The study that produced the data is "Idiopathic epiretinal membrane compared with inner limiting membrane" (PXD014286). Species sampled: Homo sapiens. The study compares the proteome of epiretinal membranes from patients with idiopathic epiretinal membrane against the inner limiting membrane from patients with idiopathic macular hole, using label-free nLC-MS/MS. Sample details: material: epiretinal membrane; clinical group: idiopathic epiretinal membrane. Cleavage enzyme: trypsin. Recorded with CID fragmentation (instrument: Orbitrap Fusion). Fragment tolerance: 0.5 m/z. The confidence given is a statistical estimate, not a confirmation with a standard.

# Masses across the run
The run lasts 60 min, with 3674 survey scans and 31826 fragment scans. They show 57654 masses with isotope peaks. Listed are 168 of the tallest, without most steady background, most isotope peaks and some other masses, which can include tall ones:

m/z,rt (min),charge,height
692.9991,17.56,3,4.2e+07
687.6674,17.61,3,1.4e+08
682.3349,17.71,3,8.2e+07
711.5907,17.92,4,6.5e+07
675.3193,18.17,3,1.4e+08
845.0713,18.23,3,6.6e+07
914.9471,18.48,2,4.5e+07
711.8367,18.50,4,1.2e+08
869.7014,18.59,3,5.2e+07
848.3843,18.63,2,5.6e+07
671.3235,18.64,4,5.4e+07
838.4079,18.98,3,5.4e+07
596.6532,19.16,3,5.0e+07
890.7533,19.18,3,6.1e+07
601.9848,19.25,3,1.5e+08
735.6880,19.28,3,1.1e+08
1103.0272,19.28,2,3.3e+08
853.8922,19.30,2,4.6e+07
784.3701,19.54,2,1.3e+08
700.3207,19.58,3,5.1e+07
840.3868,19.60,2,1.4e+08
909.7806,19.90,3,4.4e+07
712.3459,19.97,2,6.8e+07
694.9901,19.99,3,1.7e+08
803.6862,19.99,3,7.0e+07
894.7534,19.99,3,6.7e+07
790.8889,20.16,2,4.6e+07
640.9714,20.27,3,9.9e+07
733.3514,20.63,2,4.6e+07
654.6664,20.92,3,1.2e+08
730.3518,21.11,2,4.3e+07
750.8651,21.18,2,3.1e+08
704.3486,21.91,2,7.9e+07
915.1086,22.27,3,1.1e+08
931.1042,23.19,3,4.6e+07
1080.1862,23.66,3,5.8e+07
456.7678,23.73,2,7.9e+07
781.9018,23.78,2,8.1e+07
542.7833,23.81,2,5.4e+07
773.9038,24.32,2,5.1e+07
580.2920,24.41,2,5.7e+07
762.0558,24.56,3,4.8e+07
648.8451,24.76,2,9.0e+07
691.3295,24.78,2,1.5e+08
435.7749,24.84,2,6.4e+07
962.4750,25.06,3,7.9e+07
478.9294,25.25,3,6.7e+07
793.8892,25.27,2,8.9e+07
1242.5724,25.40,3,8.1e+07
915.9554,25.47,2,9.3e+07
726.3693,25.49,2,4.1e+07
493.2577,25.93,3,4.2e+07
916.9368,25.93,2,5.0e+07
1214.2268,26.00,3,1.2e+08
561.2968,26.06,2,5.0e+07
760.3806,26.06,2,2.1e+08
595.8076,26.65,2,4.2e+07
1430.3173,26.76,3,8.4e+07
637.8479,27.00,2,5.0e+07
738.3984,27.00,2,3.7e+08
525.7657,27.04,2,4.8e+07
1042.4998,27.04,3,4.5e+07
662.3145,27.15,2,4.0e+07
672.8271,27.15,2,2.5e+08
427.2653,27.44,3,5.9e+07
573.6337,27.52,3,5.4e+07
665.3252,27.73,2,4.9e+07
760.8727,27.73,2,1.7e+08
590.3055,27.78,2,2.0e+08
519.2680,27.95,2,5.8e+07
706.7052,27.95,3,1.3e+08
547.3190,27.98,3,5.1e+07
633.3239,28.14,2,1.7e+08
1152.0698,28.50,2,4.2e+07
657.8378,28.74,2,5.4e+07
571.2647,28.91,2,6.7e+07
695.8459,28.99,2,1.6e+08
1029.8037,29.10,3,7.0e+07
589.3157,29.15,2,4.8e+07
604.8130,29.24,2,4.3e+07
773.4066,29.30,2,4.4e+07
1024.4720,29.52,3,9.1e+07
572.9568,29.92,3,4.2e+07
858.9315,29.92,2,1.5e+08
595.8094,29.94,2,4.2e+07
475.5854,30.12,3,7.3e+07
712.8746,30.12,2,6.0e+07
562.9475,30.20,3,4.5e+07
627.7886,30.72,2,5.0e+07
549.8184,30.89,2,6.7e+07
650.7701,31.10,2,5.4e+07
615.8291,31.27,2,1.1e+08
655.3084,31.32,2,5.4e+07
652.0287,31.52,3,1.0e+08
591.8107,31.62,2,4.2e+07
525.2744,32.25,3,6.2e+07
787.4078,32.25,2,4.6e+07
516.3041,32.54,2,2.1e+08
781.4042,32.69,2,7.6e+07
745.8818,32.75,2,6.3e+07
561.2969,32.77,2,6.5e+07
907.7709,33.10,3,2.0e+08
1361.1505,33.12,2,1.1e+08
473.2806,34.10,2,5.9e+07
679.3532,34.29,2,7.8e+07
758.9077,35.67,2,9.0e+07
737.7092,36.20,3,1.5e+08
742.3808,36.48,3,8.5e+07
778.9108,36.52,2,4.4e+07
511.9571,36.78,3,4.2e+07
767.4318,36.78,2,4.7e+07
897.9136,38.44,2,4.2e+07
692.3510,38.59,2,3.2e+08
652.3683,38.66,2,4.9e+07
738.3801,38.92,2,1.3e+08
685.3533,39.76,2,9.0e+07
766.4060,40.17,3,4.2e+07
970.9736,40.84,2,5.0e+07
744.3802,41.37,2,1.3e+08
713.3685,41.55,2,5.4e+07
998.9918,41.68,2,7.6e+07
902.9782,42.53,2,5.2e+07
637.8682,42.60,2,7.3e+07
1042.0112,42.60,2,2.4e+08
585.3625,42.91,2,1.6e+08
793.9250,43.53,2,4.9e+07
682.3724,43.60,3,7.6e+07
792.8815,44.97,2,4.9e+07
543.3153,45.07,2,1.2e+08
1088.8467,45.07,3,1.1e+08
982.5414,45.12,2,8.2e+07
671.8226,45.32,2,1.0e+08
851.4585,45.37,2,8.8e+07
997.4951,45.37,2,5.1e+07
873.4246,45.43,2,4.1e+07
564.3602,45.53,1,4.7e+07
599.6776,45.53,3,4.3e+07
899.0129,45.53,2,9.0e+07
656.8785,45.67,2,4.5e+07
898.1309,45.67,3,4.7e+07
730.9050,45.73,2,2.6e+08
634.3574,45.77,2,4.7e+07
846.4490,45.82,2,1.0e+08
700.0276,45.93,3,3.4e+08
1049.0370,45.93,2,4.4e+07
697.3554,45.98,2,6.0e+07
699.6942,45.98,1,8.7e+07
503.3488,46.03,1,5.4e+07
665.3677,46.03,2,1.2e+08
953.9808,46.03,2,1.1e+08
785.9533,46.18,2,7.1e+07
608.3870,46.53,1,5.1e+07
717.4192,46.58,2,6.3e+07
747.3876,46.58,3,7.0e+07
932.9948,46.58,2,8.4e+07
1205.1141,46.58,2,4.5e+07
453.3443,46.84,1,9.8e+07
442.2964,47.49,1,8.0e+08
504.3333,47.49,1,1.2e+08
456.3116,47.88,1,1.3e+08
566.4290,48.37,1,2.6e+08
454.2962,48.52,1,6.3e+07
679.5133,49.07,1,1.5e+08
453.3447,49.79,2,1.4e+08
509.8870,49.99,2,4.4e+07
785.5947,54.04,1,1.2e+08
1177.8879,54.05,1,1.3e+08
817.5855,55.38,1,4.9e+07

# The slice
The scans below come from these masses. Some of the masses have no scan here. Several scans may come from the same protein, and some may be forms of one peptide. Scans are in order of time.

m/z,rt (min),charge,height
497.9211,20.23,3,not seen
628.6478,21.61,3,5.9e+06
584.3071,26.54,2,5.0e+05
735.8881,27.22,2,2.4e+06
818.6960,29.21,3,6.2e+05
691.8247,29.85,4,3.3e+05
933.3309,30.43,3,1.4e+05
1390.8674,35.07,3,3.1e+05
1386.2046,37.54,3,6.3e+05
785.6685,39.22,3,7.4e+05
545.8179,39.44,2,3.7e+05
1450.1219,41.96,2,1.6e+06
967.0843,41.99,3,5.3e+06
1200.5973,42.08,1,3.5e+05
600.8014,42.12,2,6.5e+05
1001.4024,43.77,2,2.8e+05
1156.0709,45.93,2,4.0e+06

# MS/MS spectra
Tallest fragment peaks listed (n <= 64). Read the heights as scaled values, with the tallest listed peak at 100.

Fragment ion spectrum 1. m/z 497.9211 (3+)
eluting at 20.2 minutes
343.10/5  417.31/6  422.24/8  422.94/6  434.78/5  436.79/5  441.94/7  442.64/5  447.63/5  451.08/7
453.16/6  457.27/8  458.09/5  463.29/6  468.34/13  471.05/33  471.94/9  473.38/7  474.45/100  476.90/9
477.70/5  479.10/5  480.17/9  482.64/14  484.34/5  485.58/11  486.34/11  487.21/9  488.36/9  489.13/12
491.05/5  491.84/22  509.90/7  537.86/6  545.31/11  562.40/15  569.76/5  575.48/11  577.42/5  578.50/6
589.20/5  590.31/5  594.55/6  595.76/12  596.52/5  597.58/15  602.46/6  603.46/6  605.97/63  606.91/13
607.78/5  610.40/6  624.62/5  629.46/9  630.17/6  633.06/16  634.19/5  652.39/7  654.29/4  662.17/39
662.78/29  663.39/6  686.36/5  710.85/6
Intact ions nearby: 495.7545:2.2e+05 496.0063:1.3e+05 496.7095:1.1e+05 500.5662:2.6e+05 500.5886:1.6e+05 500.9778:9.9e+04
Fragment matches: 545.31 is y5+ | 457.27 is y4-NH3+ | 474.45 is b8++ or y4+
Interpretation: SPTEEKFQAAVER
Posterior probability: 85%
From: Phosphatidylinositol 4,5-bisphosphate 3-kinase catalytic subunit gamma isoform (PIK3CG, P48736)

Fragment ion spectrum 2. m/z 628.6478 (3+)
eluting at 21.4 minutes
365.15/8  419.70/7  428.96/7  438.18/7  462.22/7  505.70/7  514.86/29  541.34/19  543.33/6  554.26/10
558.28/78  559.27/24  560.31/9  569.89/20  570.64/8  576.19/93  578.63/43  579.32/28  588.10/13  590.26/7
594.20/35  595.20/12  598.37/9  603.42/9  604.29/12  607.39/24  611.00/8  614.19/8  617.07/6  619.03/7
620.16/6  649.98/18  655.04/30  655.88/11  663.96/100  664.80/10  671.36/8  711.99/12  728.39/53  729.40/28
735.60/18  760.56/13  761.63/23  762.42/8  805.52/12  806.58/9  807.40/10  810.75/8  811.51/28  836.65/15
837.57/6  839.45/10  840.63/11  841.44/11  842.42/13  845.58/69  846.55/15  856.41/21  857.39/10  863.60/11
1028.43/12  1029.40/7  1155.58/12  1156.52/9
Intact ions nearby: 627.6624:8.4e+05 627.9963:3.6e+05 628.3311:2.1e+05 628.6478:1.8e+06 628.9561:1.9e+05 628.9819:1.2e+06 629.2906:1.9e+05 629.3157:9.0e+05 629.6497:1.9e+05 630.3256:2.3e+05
Fragment matches: 558.28 is y6+ | 671.36 is y7+ | 728.39 is y8+ | 856.41 is y9+ | 428.96 is y9++ | 1155.58 is y12+ | 711.99 is y15++ | 760.56 is y16++ | 845.58 is y18++ | 365.15 is b4+ | 462.22 is b5+ | 842.42 is b9+ | 1028.43 is b11+ | 514.86 is b11++ | 607.39 is b13++ | 663.96 is b14++ | 805.52 is b17++ | 839.45 is y9-NH3+ | 614.19 is b7-H2O+ | 505.70 is b11-H2O++ | 598.37 is b13-H2O++ | 578.63 is b12++ or y12++ | 655.04 is y14++ or b14-H2O++ | 559.27 is y6+ 13C | 729.40 is y8+ 13C | 857.39 is y9+ 13C | 1029.40 is b11+ 13C
Interpretation: GHP(+15.99)GPP(+15.99)GPP(+15.99)GEQGLP(+15.99)GLAGK
Posterior probability: 70%
From: Collagen alpha-1(V) chain (COL5A1, P20908), if the peptide is right

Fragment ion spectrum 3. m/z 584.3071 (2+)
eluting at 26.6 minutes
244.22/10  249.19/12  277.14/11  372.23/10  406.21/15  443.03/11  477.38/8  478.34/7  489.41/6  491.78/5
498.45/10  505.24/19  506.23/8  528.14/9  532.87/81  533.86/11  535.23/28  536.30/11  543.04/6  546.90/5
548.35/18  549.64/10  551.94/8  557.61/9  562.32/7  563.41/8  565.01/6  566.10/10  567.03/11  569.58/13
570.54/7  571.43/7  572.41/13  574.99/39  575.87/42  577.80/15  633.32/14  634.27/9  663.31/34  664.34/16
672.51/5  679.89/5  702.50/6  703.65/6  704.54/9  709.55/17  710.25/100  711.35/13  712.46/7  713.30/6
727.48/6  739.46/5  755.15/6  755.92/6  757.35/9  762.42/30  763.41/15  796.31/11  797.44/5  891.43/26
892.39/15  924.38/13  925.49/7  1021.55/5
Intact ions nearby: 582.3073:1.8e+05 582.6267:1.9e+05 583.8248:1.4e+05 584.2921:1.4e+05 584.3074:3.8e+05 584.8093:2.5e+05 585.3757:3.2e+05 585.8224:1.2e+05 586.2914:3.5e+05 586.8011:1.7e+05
Fragment matches: 244.22 is y2+ | 372.23 is y3+ | 535.23 is y4+ | 663.31 is y5+ | 762.42 is y6+ | 891.43 is y7+ | 277.14 is b2+ | 406.21 is b3+ | 505.24 is b4+ | 633.32 is b5+ | 796.31 is b6+ | 924.38 is b7+ | 1021.55 is b8+ | 249.19 is a2+ | 574.99 is parent-H2O++ | 506.23 is b4+ 13C | 536.30 is y4+ 13C | 664.34 is y5+ 13C | 763.41 is y6+ 13C | 797.44 is b6+ 13C | 892.39 is y7+ 13C | 925.49 is b7+ 13C
Interpretation: YLEVQYKPQ
Posterior probability: 99%
From: Cell adhesion molecule 1 (CADM1, Q9BY67)

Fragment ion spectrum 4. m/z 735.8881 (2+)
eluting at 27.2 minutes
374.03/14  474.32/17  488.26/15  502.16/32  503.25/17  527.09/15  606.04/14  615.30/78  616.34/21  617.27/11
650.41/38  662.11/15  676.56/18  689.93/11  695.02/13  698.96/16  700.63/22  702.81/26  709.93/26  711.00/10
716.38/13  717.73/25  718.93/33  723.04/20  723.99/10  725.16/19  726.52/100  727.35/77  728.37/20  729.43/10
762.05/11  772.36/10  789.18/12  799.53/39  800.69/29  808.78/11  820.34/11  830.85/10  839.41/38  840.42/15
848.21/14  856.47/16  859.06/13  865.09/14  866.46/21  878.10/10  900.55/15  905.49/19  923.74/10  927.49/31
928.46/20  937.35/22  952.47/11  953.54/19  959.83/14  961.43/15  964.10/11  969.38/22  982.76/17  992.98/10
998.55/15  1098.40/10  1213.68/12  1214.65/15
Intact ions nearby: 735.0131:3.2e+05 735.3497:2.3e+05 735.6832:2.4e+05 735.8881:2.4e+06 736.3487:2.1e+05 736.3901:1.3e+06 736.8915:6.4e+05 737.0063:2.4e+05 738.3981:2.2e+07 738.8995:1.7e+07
Fragment matches: 374.03 is y3+ | 502.16 is y4+ | 615.30 is y5+ | 728.37 is y6+ | 799.53 is y7+ | 927.49 is y8+ | 998.55 is y9+ | 1213.68 is y11+ | 856.47 is b8+ | 969.38 is b9+ | 527.09 is b5-NH3+ | 726.52 is parent-H2O++ | 616.34 is y5+ 13C | 729.43 is y6+ 13C | 928.46 is y8+ 13C
Interpretation: QESQAQAILQQAR
Posterior probability: 99%
From: Collagen alpha-1(V) chain (COL5A1, P20908)

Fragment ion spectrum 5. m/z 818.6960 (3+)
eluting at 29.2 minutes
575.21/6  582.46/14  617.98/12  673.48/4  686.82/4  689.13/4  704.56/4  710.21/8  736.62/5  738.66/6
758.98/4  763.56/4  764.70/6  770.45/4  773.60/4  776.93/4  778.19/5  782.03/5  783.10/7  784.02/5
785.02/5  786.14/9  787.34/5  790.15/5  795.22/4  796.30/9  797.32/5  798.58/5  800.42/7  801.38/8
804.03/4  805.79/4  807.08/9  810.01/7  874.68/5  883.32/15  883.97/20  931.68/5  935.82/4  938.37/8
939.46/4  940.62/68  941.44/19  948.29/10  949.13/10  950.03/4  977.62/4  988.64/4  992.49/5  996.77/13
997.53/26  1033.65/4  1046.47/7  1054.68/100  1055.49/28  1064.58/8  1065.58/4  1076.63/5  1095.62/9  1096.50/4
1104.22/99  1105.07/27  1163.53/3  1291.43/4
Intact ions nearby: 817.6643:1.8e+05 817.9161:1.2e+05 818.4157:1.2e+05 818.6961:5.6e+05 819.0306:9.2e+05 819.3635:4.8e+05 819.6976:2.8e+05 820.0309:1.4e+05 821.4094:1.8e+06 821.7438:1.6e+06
Fragment matches: 938.37 is y7+ | 1163.53 is y9+ | 582.46 is y9++ | 617.98 is y10++ | 883.32 is y14++ | 940.62 is y15++ | 996.77 is y16++ | 1054.68 is y17++ | 1104.22 is y18++ | 575.21 is b5+ | 1291.43 is b11+ | 758.98 is b13++ | 939.46 is y7+ 13C
Interpretation: SC(+57.02)VDLNEC(+57.02)NQAPKPC(+57.02)NFIC(+57.02)K
Posterior probability: 99%
From: Fibrillin-1 (FBN1, P35555)

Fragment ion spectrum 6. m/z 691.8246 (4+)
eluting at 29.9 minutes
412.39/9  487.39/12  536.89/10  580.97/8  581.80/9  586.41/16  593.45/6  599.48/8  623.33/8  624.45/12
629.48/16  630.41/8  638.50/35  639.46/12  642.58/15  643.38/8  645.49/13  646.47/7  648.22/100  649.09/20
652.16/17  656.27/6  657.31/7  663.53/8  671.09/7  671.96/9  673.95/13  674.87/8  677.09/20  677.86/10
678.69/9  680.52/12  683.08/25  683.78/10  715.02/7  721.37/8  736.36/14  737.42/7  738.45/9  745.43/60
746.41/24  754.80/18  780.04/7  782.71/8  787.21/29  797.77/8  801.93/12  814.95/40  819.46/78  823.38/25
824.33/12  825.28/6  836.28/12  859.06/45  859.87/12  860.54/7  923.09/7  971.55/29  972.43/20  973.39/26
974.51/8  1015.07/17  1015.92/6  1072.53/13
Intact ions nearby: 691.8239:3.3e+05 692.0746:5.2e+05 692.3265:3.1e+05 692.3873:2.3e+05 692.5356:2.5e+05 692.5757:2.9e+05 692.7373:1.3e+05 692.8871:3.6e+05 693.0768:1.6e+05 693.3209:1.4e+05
Fragment matches: 648.22 is y5+ | 745.43 is y12++ | 801.93 is y13++ | 859.06 is y14++ | 923.09 is y15++ | 971.55 is y16++ | 1015.07 is y17++ | 623.33 is b6+ | 736.36 is b7+ | 823.38 is b8+ | 412.39 is b8++ | 581.80 is b11++ | 638.50 is b12++ | 738.45 is b14++ | 629.48 is b12-H2O++ | 649.09 is y5+ 13C | 737.42 is b7+ 13C | 824.33 is b8+ 13C
Interpretation: GHMTPVLSPQNLLSC(+57.02)DTHQQQGC(+57.02)R
Posterior probability: 90%
From: Tubulointerstitial nephritis antigen-like (TINAGL1, Q9GZM7)

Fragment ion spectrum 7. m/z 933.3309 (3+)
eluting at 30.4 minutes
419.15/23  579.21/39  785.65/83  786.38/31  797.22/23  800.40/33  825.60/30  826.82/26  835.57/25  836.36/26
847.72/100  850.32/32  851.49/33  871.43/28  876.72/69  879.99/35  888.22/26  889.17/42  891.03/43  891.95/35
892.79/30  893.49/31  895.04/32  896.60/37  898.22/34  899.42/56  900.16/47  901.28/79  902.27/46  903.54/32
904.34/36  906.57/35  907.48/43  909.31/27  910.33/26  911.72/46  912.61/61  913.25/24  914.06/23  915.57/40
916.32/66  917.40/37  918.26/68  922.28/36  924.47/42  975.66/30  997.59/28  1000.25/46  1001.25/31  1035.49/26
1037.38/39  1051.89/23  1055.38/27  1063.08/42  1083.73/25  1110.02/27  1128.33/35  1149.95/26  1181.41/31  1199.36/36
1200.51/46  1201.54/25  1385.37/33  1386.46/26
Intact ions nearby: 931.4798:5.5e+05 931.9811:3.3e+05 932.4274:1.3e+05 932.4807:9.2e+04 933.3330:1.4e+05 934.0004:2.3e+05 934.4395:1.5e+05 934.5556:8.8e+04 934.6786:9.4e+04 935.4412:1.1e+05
Fragment matches: 419.15 is y3+ | 579.21 is y4+ | 997.59 is y7+ | 800.40 is y12++ | 835.57 is y13++ | 871.43 is y14++ | 900.16 is y15++ | 1000.25 is b8+ | 1128.33 is b10+ | 1199.36 is b11+ | 1385.37 is b12+ | 901.28 is b7+ or b16++ | 1001.25 is b8+ 13C | 1386.46 is b12+ 13C
Interpretation: M(+15.99)DAC(+57.02)C(+57.02)C(+57.02)SVGAAWGTEEC(+57.02)EEC(+57.02)PM(+15.99)R
Posterior probability: 90%
From: Fibrillin-1 (FBN1, P35555)

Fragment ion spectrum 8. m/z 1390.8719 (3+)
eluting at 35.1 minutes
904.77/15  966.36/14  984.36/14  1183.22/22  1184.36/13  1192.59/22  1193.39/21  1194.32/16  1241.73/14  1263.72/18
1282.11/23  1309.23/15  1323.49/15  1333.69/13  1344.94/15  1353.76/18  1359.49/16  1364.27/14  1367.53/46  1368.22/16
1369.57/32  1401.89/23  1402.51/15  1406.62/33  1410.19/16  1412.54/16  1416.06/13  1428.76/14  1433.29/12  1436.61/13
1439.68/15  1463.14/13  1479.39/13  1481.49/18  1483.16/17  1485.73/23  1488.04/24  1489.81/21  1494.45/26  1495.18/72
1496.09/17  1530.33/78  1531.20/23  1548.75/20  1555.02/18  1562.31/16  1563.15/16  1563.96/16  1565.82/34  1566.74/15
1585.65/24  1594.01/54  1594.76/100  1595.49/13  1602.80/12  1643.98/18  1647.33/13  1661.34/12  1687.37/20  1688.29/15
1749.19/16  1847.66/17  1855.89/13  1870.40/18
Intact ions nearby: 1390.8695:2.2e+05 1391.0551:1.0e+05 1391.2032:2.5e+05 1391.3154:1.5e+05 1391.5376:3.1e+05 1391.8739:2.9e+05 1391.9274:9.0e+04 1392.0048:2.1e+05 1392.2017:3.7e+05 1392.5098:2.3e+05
Fragment matches: 1192.59 is y9+ | 1401.89 is y22++ | 1530.33 is y24++ | 1565.82 is y25++ | 1594.01 is y26++ | 1643.98 is y27++ | 1687.37 is y28++ | 1847.66 is y30++ | 1309.23 is y32+++ | 984.36 is b8+ | 1369.57 is b12+ | 1439.68 is b24++ | 1749.19 is b29++ | 1870.40 is b31++ | 966.36 is y7+ or b8-H2O+
Interpretation: MDAC(+57.02)C(+57.02)C(+57.02)SVGAAWGTEEC(+57.02)EEC(+57.02)PM(+15.99)RNTPEYEELC(+57.02)PR
Posterior probability: 90%
From: Fibrillin-1 (FBN1, P35555)

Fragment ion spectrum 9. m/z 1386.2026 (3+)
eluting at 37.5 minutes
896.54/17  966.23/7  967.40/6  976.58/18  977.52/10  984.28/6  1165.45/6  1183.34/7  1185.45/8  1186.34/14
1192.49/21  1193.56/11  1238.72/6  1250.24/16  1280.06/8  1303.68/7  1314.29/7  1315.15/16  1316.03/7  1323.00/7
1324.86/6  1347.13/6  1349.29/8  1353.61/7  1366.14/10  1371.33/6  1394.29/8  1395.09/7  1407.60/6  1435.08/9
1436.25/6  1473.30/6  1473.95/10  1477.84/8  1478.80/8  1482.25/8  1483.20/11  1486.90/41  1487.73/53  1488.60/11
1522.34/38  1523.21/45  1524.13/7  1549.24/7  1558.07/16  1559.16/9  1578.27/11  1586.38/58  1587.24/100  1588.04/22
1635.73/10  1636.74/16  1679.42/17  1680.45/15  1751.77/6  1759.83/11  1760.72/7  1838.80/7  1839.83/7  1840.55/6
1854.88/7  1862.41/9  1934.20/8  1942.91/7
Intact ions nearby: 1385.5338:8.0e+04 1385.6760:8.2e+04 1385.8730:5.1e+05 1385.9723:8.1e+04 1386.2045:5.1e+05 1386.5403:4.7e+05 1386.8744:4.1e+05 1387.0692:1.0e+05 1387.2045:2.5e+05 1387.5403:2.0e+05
Fragment matches: 1192.49 is y9+ | 1186.34 is y18++ | 1315.15 is y20++ | 1394.29 is y22++ | 1486.90 is y23++ | 1558.07 is y25++ | 1759.83 is y29++ | 984.28 is b8+ | 1183.34 is b11+ | 1942.91 is b32++ | 1549.24 is y25-H2O++ | 1165.45 is b11-H2O+ | 1522.34 is b26-H2O++ or y24++ | 1586.38 is y26++ or b27-H2O++ | 1193.56 is y9+ 13C
Interpretation: MDAC(+57.02)C(+57.02)C(+57.02)SVGAAWGTEEC(+57.02)EEC(+57.02)PMRN(+0.98)TPEYEELC(+57.02)PR as its M+1 isotope
Posterior probability: 75%
Runners-up: MDAC(+57.02)C(+57.02)C(+57.02)SVGAAWGTEEC(+57.02)EEC(+57.02)PMRNTPEYEELC(+57.02)PR as its M+2 isotope, probability 15%
Either deamidation, or the instrument picked a heavier isotope.
From: Fibrillin-1 (FBN1, P35555)

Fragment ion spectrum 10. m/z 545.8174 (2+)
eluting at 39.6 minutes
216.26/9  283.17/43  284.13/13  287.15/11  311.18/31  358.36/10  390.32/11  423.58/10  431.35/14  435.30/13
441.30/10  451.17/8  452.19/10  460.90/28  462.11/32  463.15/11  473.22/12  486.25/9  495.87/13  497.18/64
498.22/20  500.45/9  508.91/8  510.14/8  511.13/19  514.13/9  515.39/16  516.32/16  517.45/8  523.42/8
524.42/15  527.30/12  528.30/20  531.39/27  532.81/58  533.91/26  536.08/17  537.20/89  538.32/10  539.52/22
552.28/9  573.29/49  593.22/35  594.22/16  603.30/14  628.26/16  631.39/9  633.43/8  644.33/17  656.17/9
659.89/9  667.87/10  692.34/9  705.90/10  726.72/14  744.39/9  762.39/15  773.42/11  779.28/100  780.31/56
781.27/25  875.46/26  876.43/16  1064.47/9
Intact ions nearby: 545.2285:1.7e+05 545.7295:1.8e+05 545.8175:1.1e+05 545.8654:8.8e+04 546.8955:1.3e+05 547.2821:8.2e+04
Fragment matches: 435.30 is y3+ | 633.43 is y5+ | 762.39 is y6+ | 875.46 is y7+ | 216.26 is b3+ | 656.17 is b7+ | 311.18 is b4-H2O+ | 537.20 is parent-H2O++ | 876.43 is y7+ 13C
Interpretation: AGSLEVVFIR
Posterior probability: 99%
From: Nuclear receptor ROR-alpha (RORA, P35398)

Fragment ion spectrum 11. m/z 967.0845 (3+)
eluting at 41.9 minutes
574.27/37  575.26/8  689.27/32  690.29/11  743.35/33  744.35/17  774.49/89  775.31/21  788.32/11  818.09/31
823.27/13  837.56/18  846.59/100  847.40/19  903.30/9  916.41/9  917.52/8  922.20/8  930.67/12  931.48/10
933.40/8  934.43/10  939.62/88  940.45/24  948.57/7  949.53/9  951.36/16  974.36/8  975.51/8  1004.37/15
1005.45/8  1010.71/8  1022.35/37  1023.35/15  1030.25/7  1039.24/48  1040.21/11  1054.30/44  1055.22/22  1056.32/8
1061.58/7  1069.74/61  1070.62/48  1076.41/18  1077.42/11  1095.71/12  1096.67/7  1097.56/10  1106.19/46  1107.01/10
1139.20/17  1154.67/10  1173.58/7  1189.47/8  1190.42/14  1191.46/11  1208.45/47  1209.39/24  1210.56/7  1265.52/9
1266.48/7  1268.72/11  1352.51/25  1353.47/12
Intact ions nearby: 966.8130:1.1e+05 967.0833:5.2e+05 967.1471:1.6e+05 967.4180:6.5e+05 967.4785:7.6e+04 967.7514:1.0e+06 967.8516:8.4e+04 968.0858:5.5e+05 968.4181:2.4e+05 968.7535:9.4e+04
Fragment matches: 574.27 is y5+ | 689.27 is y6+ | 788.32 is y7+ | 916.41 is y8+ | 1076.41 is y9+ | 1189.47 is y10+ | 774.49 is y13++ | 818.09 is y14++ | 846.59 is y15++ | 939.62 is y16++ | 1010.71 is y18++ | 1039.24 is y19++ | 1095.71 is y20++ | 1139.20 is y21++ | 823.27 is b7+ | 951.36 is b9+ | 1022.35 is b10+ | 1208.45 is b11+ | 1265.52 is b12+ | 1352.51 is b13+ | 1106.19 is b20++ | 1268.72 is b23++ | 1173.58 is y22-H2O++ | 933.40 is b9-H2O+ | 1004.37 is b10-H2O+ | 1190.42 is b11-H2O+ | 903.30 is b17-H2O++ | 1154.67 is b21-H2O++ | 575.26 is y5+ 13C | 690.29 is y6+ 13C | 1005.45 is b10-H2O+ 13C | 1023.35 is b10+ 13C | 1077.42 is y9+ 13C | 1209.39 is b11+ 13C | 1266.48 is b12+ 13C | 1353.47 is b13+ 13C
Interpretation: SQC(+57.02)C(+57.02)SSLGAAWGSPC(+57.02)TLC(+57.02)QVDPIC(+57.02)GK
Posterior probability: 99%
From: Fibrillin-1 (FBN1, P35555)

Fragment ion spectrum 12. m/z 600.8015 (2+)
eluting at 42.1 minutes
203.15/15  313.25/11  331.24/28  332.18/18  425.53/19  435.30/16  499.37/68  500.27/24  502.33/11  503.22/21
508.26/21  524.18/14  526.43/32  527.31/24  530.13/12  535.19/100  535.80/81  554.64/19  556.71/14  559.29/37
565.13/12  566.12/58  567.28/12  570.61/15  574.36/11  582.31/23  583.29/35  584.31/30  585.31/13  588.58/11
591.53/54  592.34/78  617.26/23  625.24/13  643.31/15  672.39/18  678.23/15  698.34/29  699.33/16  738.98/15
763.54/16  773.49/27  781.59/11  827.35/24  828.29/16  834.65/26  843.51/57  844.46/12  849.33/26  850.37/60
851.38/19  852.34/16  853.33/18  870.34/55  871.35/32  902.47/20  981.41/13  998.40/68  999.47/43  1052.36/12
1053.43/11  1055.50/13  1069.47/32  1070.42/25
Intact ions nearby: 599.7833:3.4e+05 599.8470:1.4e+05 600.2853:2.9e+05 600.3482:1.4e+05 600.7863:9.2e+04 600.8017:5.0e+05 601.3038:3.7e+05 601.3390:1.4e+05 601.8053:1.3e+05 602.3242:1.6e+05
Fragment matches: 203.15 is y2+ | 331.24 is y3+ | 527.31 is y5+ | 584.31 is y6+ | 698.34 is y7+ | 827.35 is y8+ | 503.22 is b4+ | 617.26 is b5+ | 870.34 is b8+ | 998.40 is b9+ | 1069.47 is b10+ | 313.25 is y3-H2O+ | 853.33 is b8-NH3+ | 981.41 is b9-NH3+ | 1052.36 is b10-NH3+ | 591.53 is parent-H2O++ | 585.31 is y6+ 13C | 699.33 is y7+ 13C | 828.29 is y8+ 13C | 871.35 is b8+ 13C | 999.47 is b9+ 13C | 1070.42 is b10+ 13C
Interpretation: ELMENGPVQAL
Posterior probability: 99%
From: Tubulointerstitial nephritis antigen-like (TINAGL1, Q9GZM7)

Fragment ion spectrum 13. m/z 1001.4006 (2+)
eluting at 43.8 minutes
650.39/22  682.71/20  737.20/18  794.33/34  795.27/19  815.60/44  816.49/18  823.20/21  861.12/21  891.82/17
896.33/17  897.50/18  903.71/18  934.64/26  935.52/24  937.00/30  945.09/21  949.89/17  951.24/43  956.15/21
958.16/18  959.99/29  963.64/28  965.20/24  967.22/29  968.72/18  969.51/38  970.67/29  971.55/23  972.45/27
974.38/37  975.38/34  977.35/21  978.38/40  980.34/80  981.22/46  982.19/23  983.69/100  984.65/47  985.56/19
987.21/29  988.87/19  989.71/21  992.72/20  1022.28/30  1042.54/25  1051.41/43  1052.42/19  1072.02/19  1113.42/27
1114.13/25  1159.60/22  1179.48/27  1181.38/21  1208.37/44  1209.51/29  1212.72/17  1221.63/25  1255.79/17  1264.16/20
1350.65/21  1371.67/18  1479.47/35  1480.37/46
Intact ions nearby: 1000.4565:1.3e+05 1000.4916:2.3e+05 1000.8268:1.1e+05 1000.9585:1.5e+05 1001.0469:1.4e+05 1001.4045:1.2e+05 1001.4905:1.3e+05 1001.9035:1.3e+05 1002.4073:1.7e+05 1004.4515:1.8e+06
Relative to scan 11, this peptide measures about 897.45 Da lighter. Shared peaks include scan 11's b7+, b9+, b10+ and b11+.
Fragment matches: 650.39 is y5+ | 737.20 is y6+ | 794.33 is y7+ | 980.34 is y8+ | 1051.41 is y9+ | 1179.48 is y11+ | 823.20 is b7+ | 951.24 is b9+ | 1022.28 is b10+ | 1208.37 is b11+ | 981.22 is y8+ 13C | 1052.42 is y9+ 13C | 1209.51 is b11+ 13C
Interpretation: SQC(+57.02)C(+57.02)SSLGAAWGSPC(+57.02)TLC(+57.02)
Posterior probability: 75%
From: Fibrillin-1 (FBN1, P35555), if the peptide is right

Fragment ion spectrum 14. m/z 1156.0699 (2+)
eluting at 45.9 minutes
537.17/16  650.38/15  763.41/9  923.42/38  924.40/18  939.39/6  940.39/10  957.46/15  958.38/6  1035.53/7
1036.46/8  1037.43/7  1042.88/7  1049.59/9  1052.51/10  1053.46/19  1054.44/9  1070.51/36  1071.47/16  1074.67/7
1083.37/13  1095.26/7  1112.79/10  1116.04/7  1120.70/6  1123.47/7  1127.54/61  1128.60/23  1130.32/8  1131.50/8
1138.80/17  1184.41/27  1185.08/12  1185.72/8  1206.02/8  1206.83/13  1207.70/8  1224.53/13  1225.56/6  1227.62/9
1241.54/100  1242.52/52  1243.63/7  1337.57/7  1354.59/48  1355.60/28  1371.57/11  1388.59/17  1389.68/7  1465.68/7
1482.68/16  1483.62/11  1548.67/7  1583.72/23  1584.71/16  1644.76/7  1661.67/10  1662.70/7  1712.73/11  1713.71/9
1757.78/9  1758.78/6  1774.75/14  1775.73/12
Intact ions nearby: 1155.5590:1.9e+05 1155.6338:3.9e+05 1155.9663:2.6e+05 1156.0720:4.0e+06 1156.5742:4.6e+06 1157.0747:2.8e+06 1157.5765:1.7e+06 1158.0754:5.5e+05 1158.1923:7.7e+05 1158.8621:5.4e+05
Fragment matches: 537.17 is y4+ | 650.38 is y5+ | 763.41 is y6+ | 923.42 is y7+ | 1127.54 is y9+ | 1241.54 is y10+ | 1354.59 is y11+ | 1482.68 is y12+ | 1583.72 is y13+ | 1712.73 is y14+ | 1042.88 is y17++ | 957.46 is b8+ | 1184.41 is b10+ | 1388.59 is b12+ | 1548.67 is b13+ | 1661.67 is b14+ | 1774.75 is b15+ | 1337.57 is y11-NH3+ | 1465.68 is y12-NH3+ | 939.39 is b8-H2O+ | 940.39 is b8-NH3+ | 1371.57 is b12-NH3+ | 1644.76 is b14-NH3+ | 1757.78 is b15-NH3+ | 1052.51 is b9-H2O+ or y8-H2O+ | 1053.46 is b9-NH3+ or y8-NH3+ | 1070.51 is y8+ or b9+ | 1224.53 is b11-NH3+ or y10-NH3+ | 924.40 is y7+ 13C | 958.38 is b8+ 13C | 1128.60 is y9+ 13C | 1242.52 is y10+ 13C | 1355.60 is y11+ 13C | 1389.68 is b12+ 13C | 1483.62 is y12+ 13C | 1584.71 is y13+ 13C | 1662.70 is b14+ 13C | 1713.71 is y14+ 13C | 1758.78 is b15-NH3+ 13C | 1775.73 is b15+ 13C
Interpretation: LLENEETQINGFC(+57.02)IIENFK
Posterior probability: 99%
From: Retinaldehyde-binding protein 1 (RLBP1, P12271)

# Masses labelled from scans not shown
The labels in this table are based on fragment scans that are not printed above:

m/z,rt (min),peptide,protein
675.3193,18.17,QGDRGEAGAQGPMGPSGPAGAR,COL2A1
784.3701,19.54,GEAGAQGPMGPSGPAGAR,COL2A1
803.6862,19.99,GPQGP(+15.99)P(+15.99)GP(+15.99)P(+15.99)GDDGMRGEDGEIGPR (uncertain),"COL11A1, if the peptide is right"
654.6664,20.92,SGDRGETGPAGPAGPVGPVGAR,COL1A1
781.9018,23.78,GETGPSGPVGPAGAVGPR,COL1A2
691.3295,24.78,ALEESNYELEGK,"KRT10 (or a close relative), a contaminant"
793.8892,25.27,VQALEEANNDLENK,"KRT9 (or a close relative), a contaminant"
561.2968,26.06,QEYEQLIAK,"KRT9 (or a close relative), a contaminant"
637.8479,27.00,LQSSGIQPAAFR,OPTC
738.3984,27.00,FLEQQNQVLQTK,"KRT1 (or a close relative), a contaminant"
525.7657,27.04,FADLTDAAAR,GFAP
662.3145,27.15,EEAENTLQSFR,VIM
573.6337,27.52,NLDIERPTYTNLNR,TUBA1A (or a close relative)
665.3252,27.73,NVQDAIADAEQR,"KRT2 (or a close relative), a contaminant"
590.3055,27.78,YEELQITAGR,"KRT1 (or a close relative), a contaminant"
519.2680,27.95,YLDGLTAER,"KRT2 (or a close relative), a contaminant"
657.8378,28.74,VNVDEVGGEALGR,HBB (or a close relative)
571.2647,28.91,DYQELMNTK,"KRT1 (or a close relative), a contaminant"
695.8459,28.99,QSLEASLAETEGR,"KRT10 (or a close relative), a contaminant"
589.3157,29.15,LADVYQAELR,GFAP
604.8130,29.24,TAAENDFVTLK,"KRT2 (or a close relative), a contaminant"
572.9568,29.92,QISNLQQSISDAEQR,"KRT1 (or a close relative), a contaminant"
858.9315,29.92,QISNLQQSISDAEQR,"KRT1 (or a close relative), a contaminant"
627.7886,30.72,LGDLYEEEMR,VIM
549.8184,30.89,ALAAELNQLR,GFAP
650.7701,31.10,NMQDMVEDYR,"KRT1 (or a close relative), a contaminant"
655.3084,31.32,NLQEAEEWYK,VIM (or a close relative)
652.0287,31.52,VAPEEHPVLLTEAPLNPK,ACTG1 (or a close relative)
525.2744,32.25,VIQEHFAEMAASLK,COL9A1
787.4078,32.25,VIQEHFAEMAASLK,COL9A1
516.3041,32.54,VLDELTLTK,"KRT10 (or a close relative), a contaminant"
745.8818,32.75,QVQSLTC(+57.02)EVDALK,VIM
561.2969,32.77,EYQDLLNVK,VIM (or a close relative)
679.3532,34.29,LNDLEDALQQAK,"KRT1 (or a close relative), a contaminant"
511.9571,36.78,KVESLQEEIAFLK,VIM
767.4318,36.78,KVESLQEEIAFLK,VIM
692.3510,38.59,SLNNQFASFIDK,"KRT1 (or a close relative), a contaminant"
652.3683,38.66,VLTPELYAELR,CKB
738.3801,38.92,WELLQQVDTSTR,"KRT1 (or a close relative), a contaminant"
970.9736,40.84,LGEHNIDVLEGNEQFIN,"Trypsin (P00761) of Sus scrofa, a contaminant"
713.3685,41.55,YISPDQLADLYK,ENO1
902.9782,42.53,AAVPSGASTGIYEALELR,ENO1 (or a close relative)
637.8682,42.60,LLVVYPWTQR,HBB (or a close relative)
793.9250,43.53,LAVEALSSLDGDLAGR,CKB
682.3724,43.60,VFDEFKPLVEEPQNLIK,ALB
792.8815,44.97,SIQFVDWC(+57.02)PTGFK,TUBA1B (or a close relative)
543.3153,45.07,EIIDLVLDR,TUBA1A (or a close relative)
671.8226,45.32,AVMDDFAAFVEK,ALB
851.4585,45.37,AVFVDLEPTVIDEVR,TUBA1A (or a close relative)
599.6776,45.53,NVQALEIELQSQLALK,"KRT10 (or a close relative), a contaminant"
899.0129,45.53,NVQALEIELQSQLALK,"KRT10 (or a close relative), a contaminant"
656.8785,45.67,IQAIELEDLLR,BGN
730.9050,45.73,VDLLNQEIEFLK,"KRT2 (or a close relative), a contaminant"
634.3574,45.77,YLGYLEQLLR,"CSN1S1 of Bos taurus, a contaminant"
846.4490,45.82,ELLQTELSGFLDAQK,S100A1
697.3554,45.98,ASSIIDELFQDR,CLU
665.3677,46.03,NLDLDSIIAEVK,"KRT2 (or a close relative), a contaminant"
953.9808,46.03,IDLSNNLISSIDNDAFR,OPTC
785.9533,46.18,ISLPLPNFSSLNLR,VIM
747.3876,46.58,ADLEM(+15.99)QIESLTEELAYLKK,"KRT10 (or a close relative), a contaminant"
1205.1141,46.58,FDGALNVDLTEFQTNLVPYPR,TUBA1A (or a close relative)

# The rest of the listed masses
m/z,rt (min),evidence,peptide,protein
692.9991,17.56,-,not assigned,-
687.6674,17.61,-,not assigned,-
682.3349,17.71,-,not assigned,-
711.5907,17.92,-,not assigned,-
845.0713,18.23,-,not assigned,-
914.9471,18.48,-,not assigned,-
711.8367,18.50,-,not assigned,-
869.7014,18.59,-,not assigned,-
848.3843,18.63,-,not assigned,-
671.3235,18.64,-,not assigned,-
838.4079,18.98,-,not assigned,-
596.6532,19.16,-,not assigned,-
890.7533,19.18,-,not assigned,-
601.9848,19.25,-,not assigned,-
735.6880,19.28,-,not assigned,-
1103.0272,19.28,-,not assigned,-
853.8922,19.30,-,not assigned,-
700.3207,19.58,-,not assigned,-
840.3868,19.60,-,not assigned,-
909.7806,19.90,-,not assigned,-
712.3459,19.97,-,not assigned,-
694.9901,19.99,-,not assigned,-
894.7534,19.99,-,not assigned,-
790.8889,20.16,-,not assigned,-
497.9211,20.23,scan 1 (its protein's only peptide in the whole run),SPTEEKFQAAVER,PIK3CG (rests on one peptide)
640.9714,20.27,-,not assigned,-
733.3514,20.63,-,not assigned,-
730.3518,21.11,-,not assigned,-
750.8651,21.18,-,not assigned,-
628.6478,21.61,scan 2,GHP(+15.99)GPP(+15.99)GPP(+15.99)GEQGLP(+15.99)GLAGK (uncertain),"COL5A1, if the peptide is right"
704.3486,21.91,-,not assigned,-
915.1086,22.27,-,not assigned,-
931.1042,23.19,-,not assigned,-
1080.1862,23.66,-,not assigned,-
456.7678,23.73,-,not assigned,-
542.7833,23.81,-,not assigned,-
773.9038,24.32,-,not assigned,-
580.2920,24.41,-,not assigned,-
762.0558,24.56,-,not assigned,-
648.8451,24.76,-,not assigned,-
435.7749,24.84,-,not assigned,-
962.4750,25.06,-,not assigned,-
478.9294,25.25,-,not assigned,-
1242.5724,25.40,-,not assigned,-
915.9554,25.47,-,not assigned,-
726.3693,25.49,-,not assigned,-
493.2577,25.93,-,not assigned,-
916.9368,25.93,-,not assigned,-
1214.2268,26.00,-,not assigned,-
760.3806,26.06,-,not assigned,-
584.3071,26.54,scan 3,YLEVQYKPQ,CADM1
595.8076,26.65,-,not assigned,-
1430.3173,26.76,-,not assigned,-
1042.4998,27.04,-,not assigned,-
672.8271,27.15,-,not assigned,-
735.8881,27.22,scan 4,QESQAQAILQQAR,COL5A1
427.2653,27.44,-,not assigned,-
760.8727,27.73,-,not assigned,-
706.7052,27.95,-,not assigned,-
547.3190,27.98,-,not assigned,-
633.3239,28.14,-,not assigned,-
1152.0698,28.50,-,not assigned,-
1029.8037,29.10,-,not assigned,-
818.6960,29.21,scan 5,SC(+57.02)VDLNEC(+57.02)NQAPKPC(+57.02)NFIC(+57.02)K,FBN1
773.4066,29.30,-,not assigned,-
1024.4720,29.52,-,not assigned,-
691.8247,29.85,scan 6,GHMTPVLSPQNLLSC(+57.02)DTHQQQGC(+57.02)R,TINAGL1
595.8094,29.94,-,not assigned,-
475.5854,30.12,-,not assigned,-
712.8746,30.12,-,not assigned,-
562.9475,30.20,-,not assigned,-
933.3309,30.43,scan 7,M(+15.99)DAC(+57.02)C(+57.02)C(+57.02)SVGAAWGTEEC(+57.02)EEC(+57.02)PM(+15.99)R,FBN1
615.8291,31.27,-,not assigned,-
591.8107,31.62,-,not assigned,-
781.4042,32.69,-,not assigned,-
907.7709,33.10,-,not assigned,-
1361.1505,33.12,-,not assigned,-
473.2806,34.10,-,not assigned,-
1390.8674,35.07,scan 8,MDAC(+57.02)C(+57.02)C(+57.02)SVGAAWGTEEC(+57.02)EEC(+57.02)PM(+15.99)RNTPEYEELC(+57.02)PR,FBN1
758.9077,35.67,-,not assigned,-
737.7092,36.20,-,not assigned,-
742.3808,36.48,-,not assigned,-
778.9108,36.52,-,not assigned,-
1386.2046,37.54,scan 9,MDAC(+57.02)C(+57.02)C(+57.02)SVGAAWGTEEC(+57.02)EEC(+57.02)PMRN(+0.98)TPEYEELC(+57.02)PR as its M+1 isotope (uncertain),FBN1
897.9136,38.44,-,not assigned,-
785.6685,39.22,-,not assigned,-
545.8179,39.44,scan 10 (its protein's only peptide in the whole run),AGSLEVVFIR,RORA (rests on one peptide)
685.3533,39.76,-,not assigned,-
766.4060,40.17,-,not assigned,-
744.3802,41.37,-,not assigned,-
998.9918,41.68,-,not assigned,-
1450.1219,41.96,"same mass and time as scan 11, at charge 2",SQC(+57.02)C(+57.02)SSLGAAWGSPC(+57.02)TLC(+57.02)QVDPIC(+57.02)GK,FBN1
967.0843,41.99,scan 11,SQC(+57.02)C(+57.02)SSLGAAWGSPC(+57.02)TLC(+57.02)QVDPIC(+57.02)GK,FBN1
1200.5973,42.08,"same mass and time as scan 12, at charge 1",ELMENGPVQAL,TINAGL1
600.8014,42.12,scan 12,ELMENGPVQAL,TINAGL1
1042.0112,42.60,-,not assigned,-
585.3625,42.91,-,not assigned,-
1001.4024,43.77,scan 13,SQC(+57.02)C(+57.02)SSLGAAWGSPC(+57.02)TLC(+57.02) (uncertain),"FBN1, if the peptide is right"
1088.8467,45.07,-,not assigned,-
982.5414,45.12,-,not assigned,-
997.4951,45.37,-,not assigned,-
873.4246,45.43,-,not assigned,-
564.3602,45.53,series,"probably a PEG-type polymer or detergent, in a series 44.026 Da apart in neutral mass",-
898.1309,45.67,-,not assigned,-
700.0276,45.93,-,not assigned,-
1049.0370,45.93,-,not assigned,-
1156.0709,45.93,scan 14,LLENEETQINGFC(+57.02)IIENFK,RLBP1
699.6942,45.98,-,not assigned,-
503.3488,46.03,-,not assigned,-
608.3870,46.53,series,"probably a PEG-type polymer or detergent, in a series 44.026 Da apart in neutral mass",-
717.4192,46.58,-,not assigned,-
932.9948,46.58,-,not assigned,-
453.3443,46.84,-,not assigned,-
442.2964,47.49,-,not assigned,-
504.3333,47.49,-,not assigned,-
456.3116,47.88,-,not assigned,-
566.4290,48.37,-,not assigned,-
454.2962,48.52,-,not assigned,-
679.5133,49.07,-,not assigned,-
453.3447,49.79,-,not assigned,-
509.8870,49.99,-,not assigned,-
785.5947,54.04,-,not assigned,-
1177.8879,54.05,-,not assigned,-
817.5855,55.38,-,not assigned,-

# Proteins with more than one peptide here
- Scans 5, 7, 8, 9 and 11: 4 peptides of Fibrillin-1 (FBN1, P35555). These scans cover residues 873-898, 977-1010 and 2441-2460 of its 2871 residues. Scan 13 may belong here too.
- Scans 6 and 12: 2 peptides of Tubulointerstitial nephritis antigen-like (TINAGL1, Q9GZM7). These scans cover residues 248-271 and 356-366 of its 467 residues.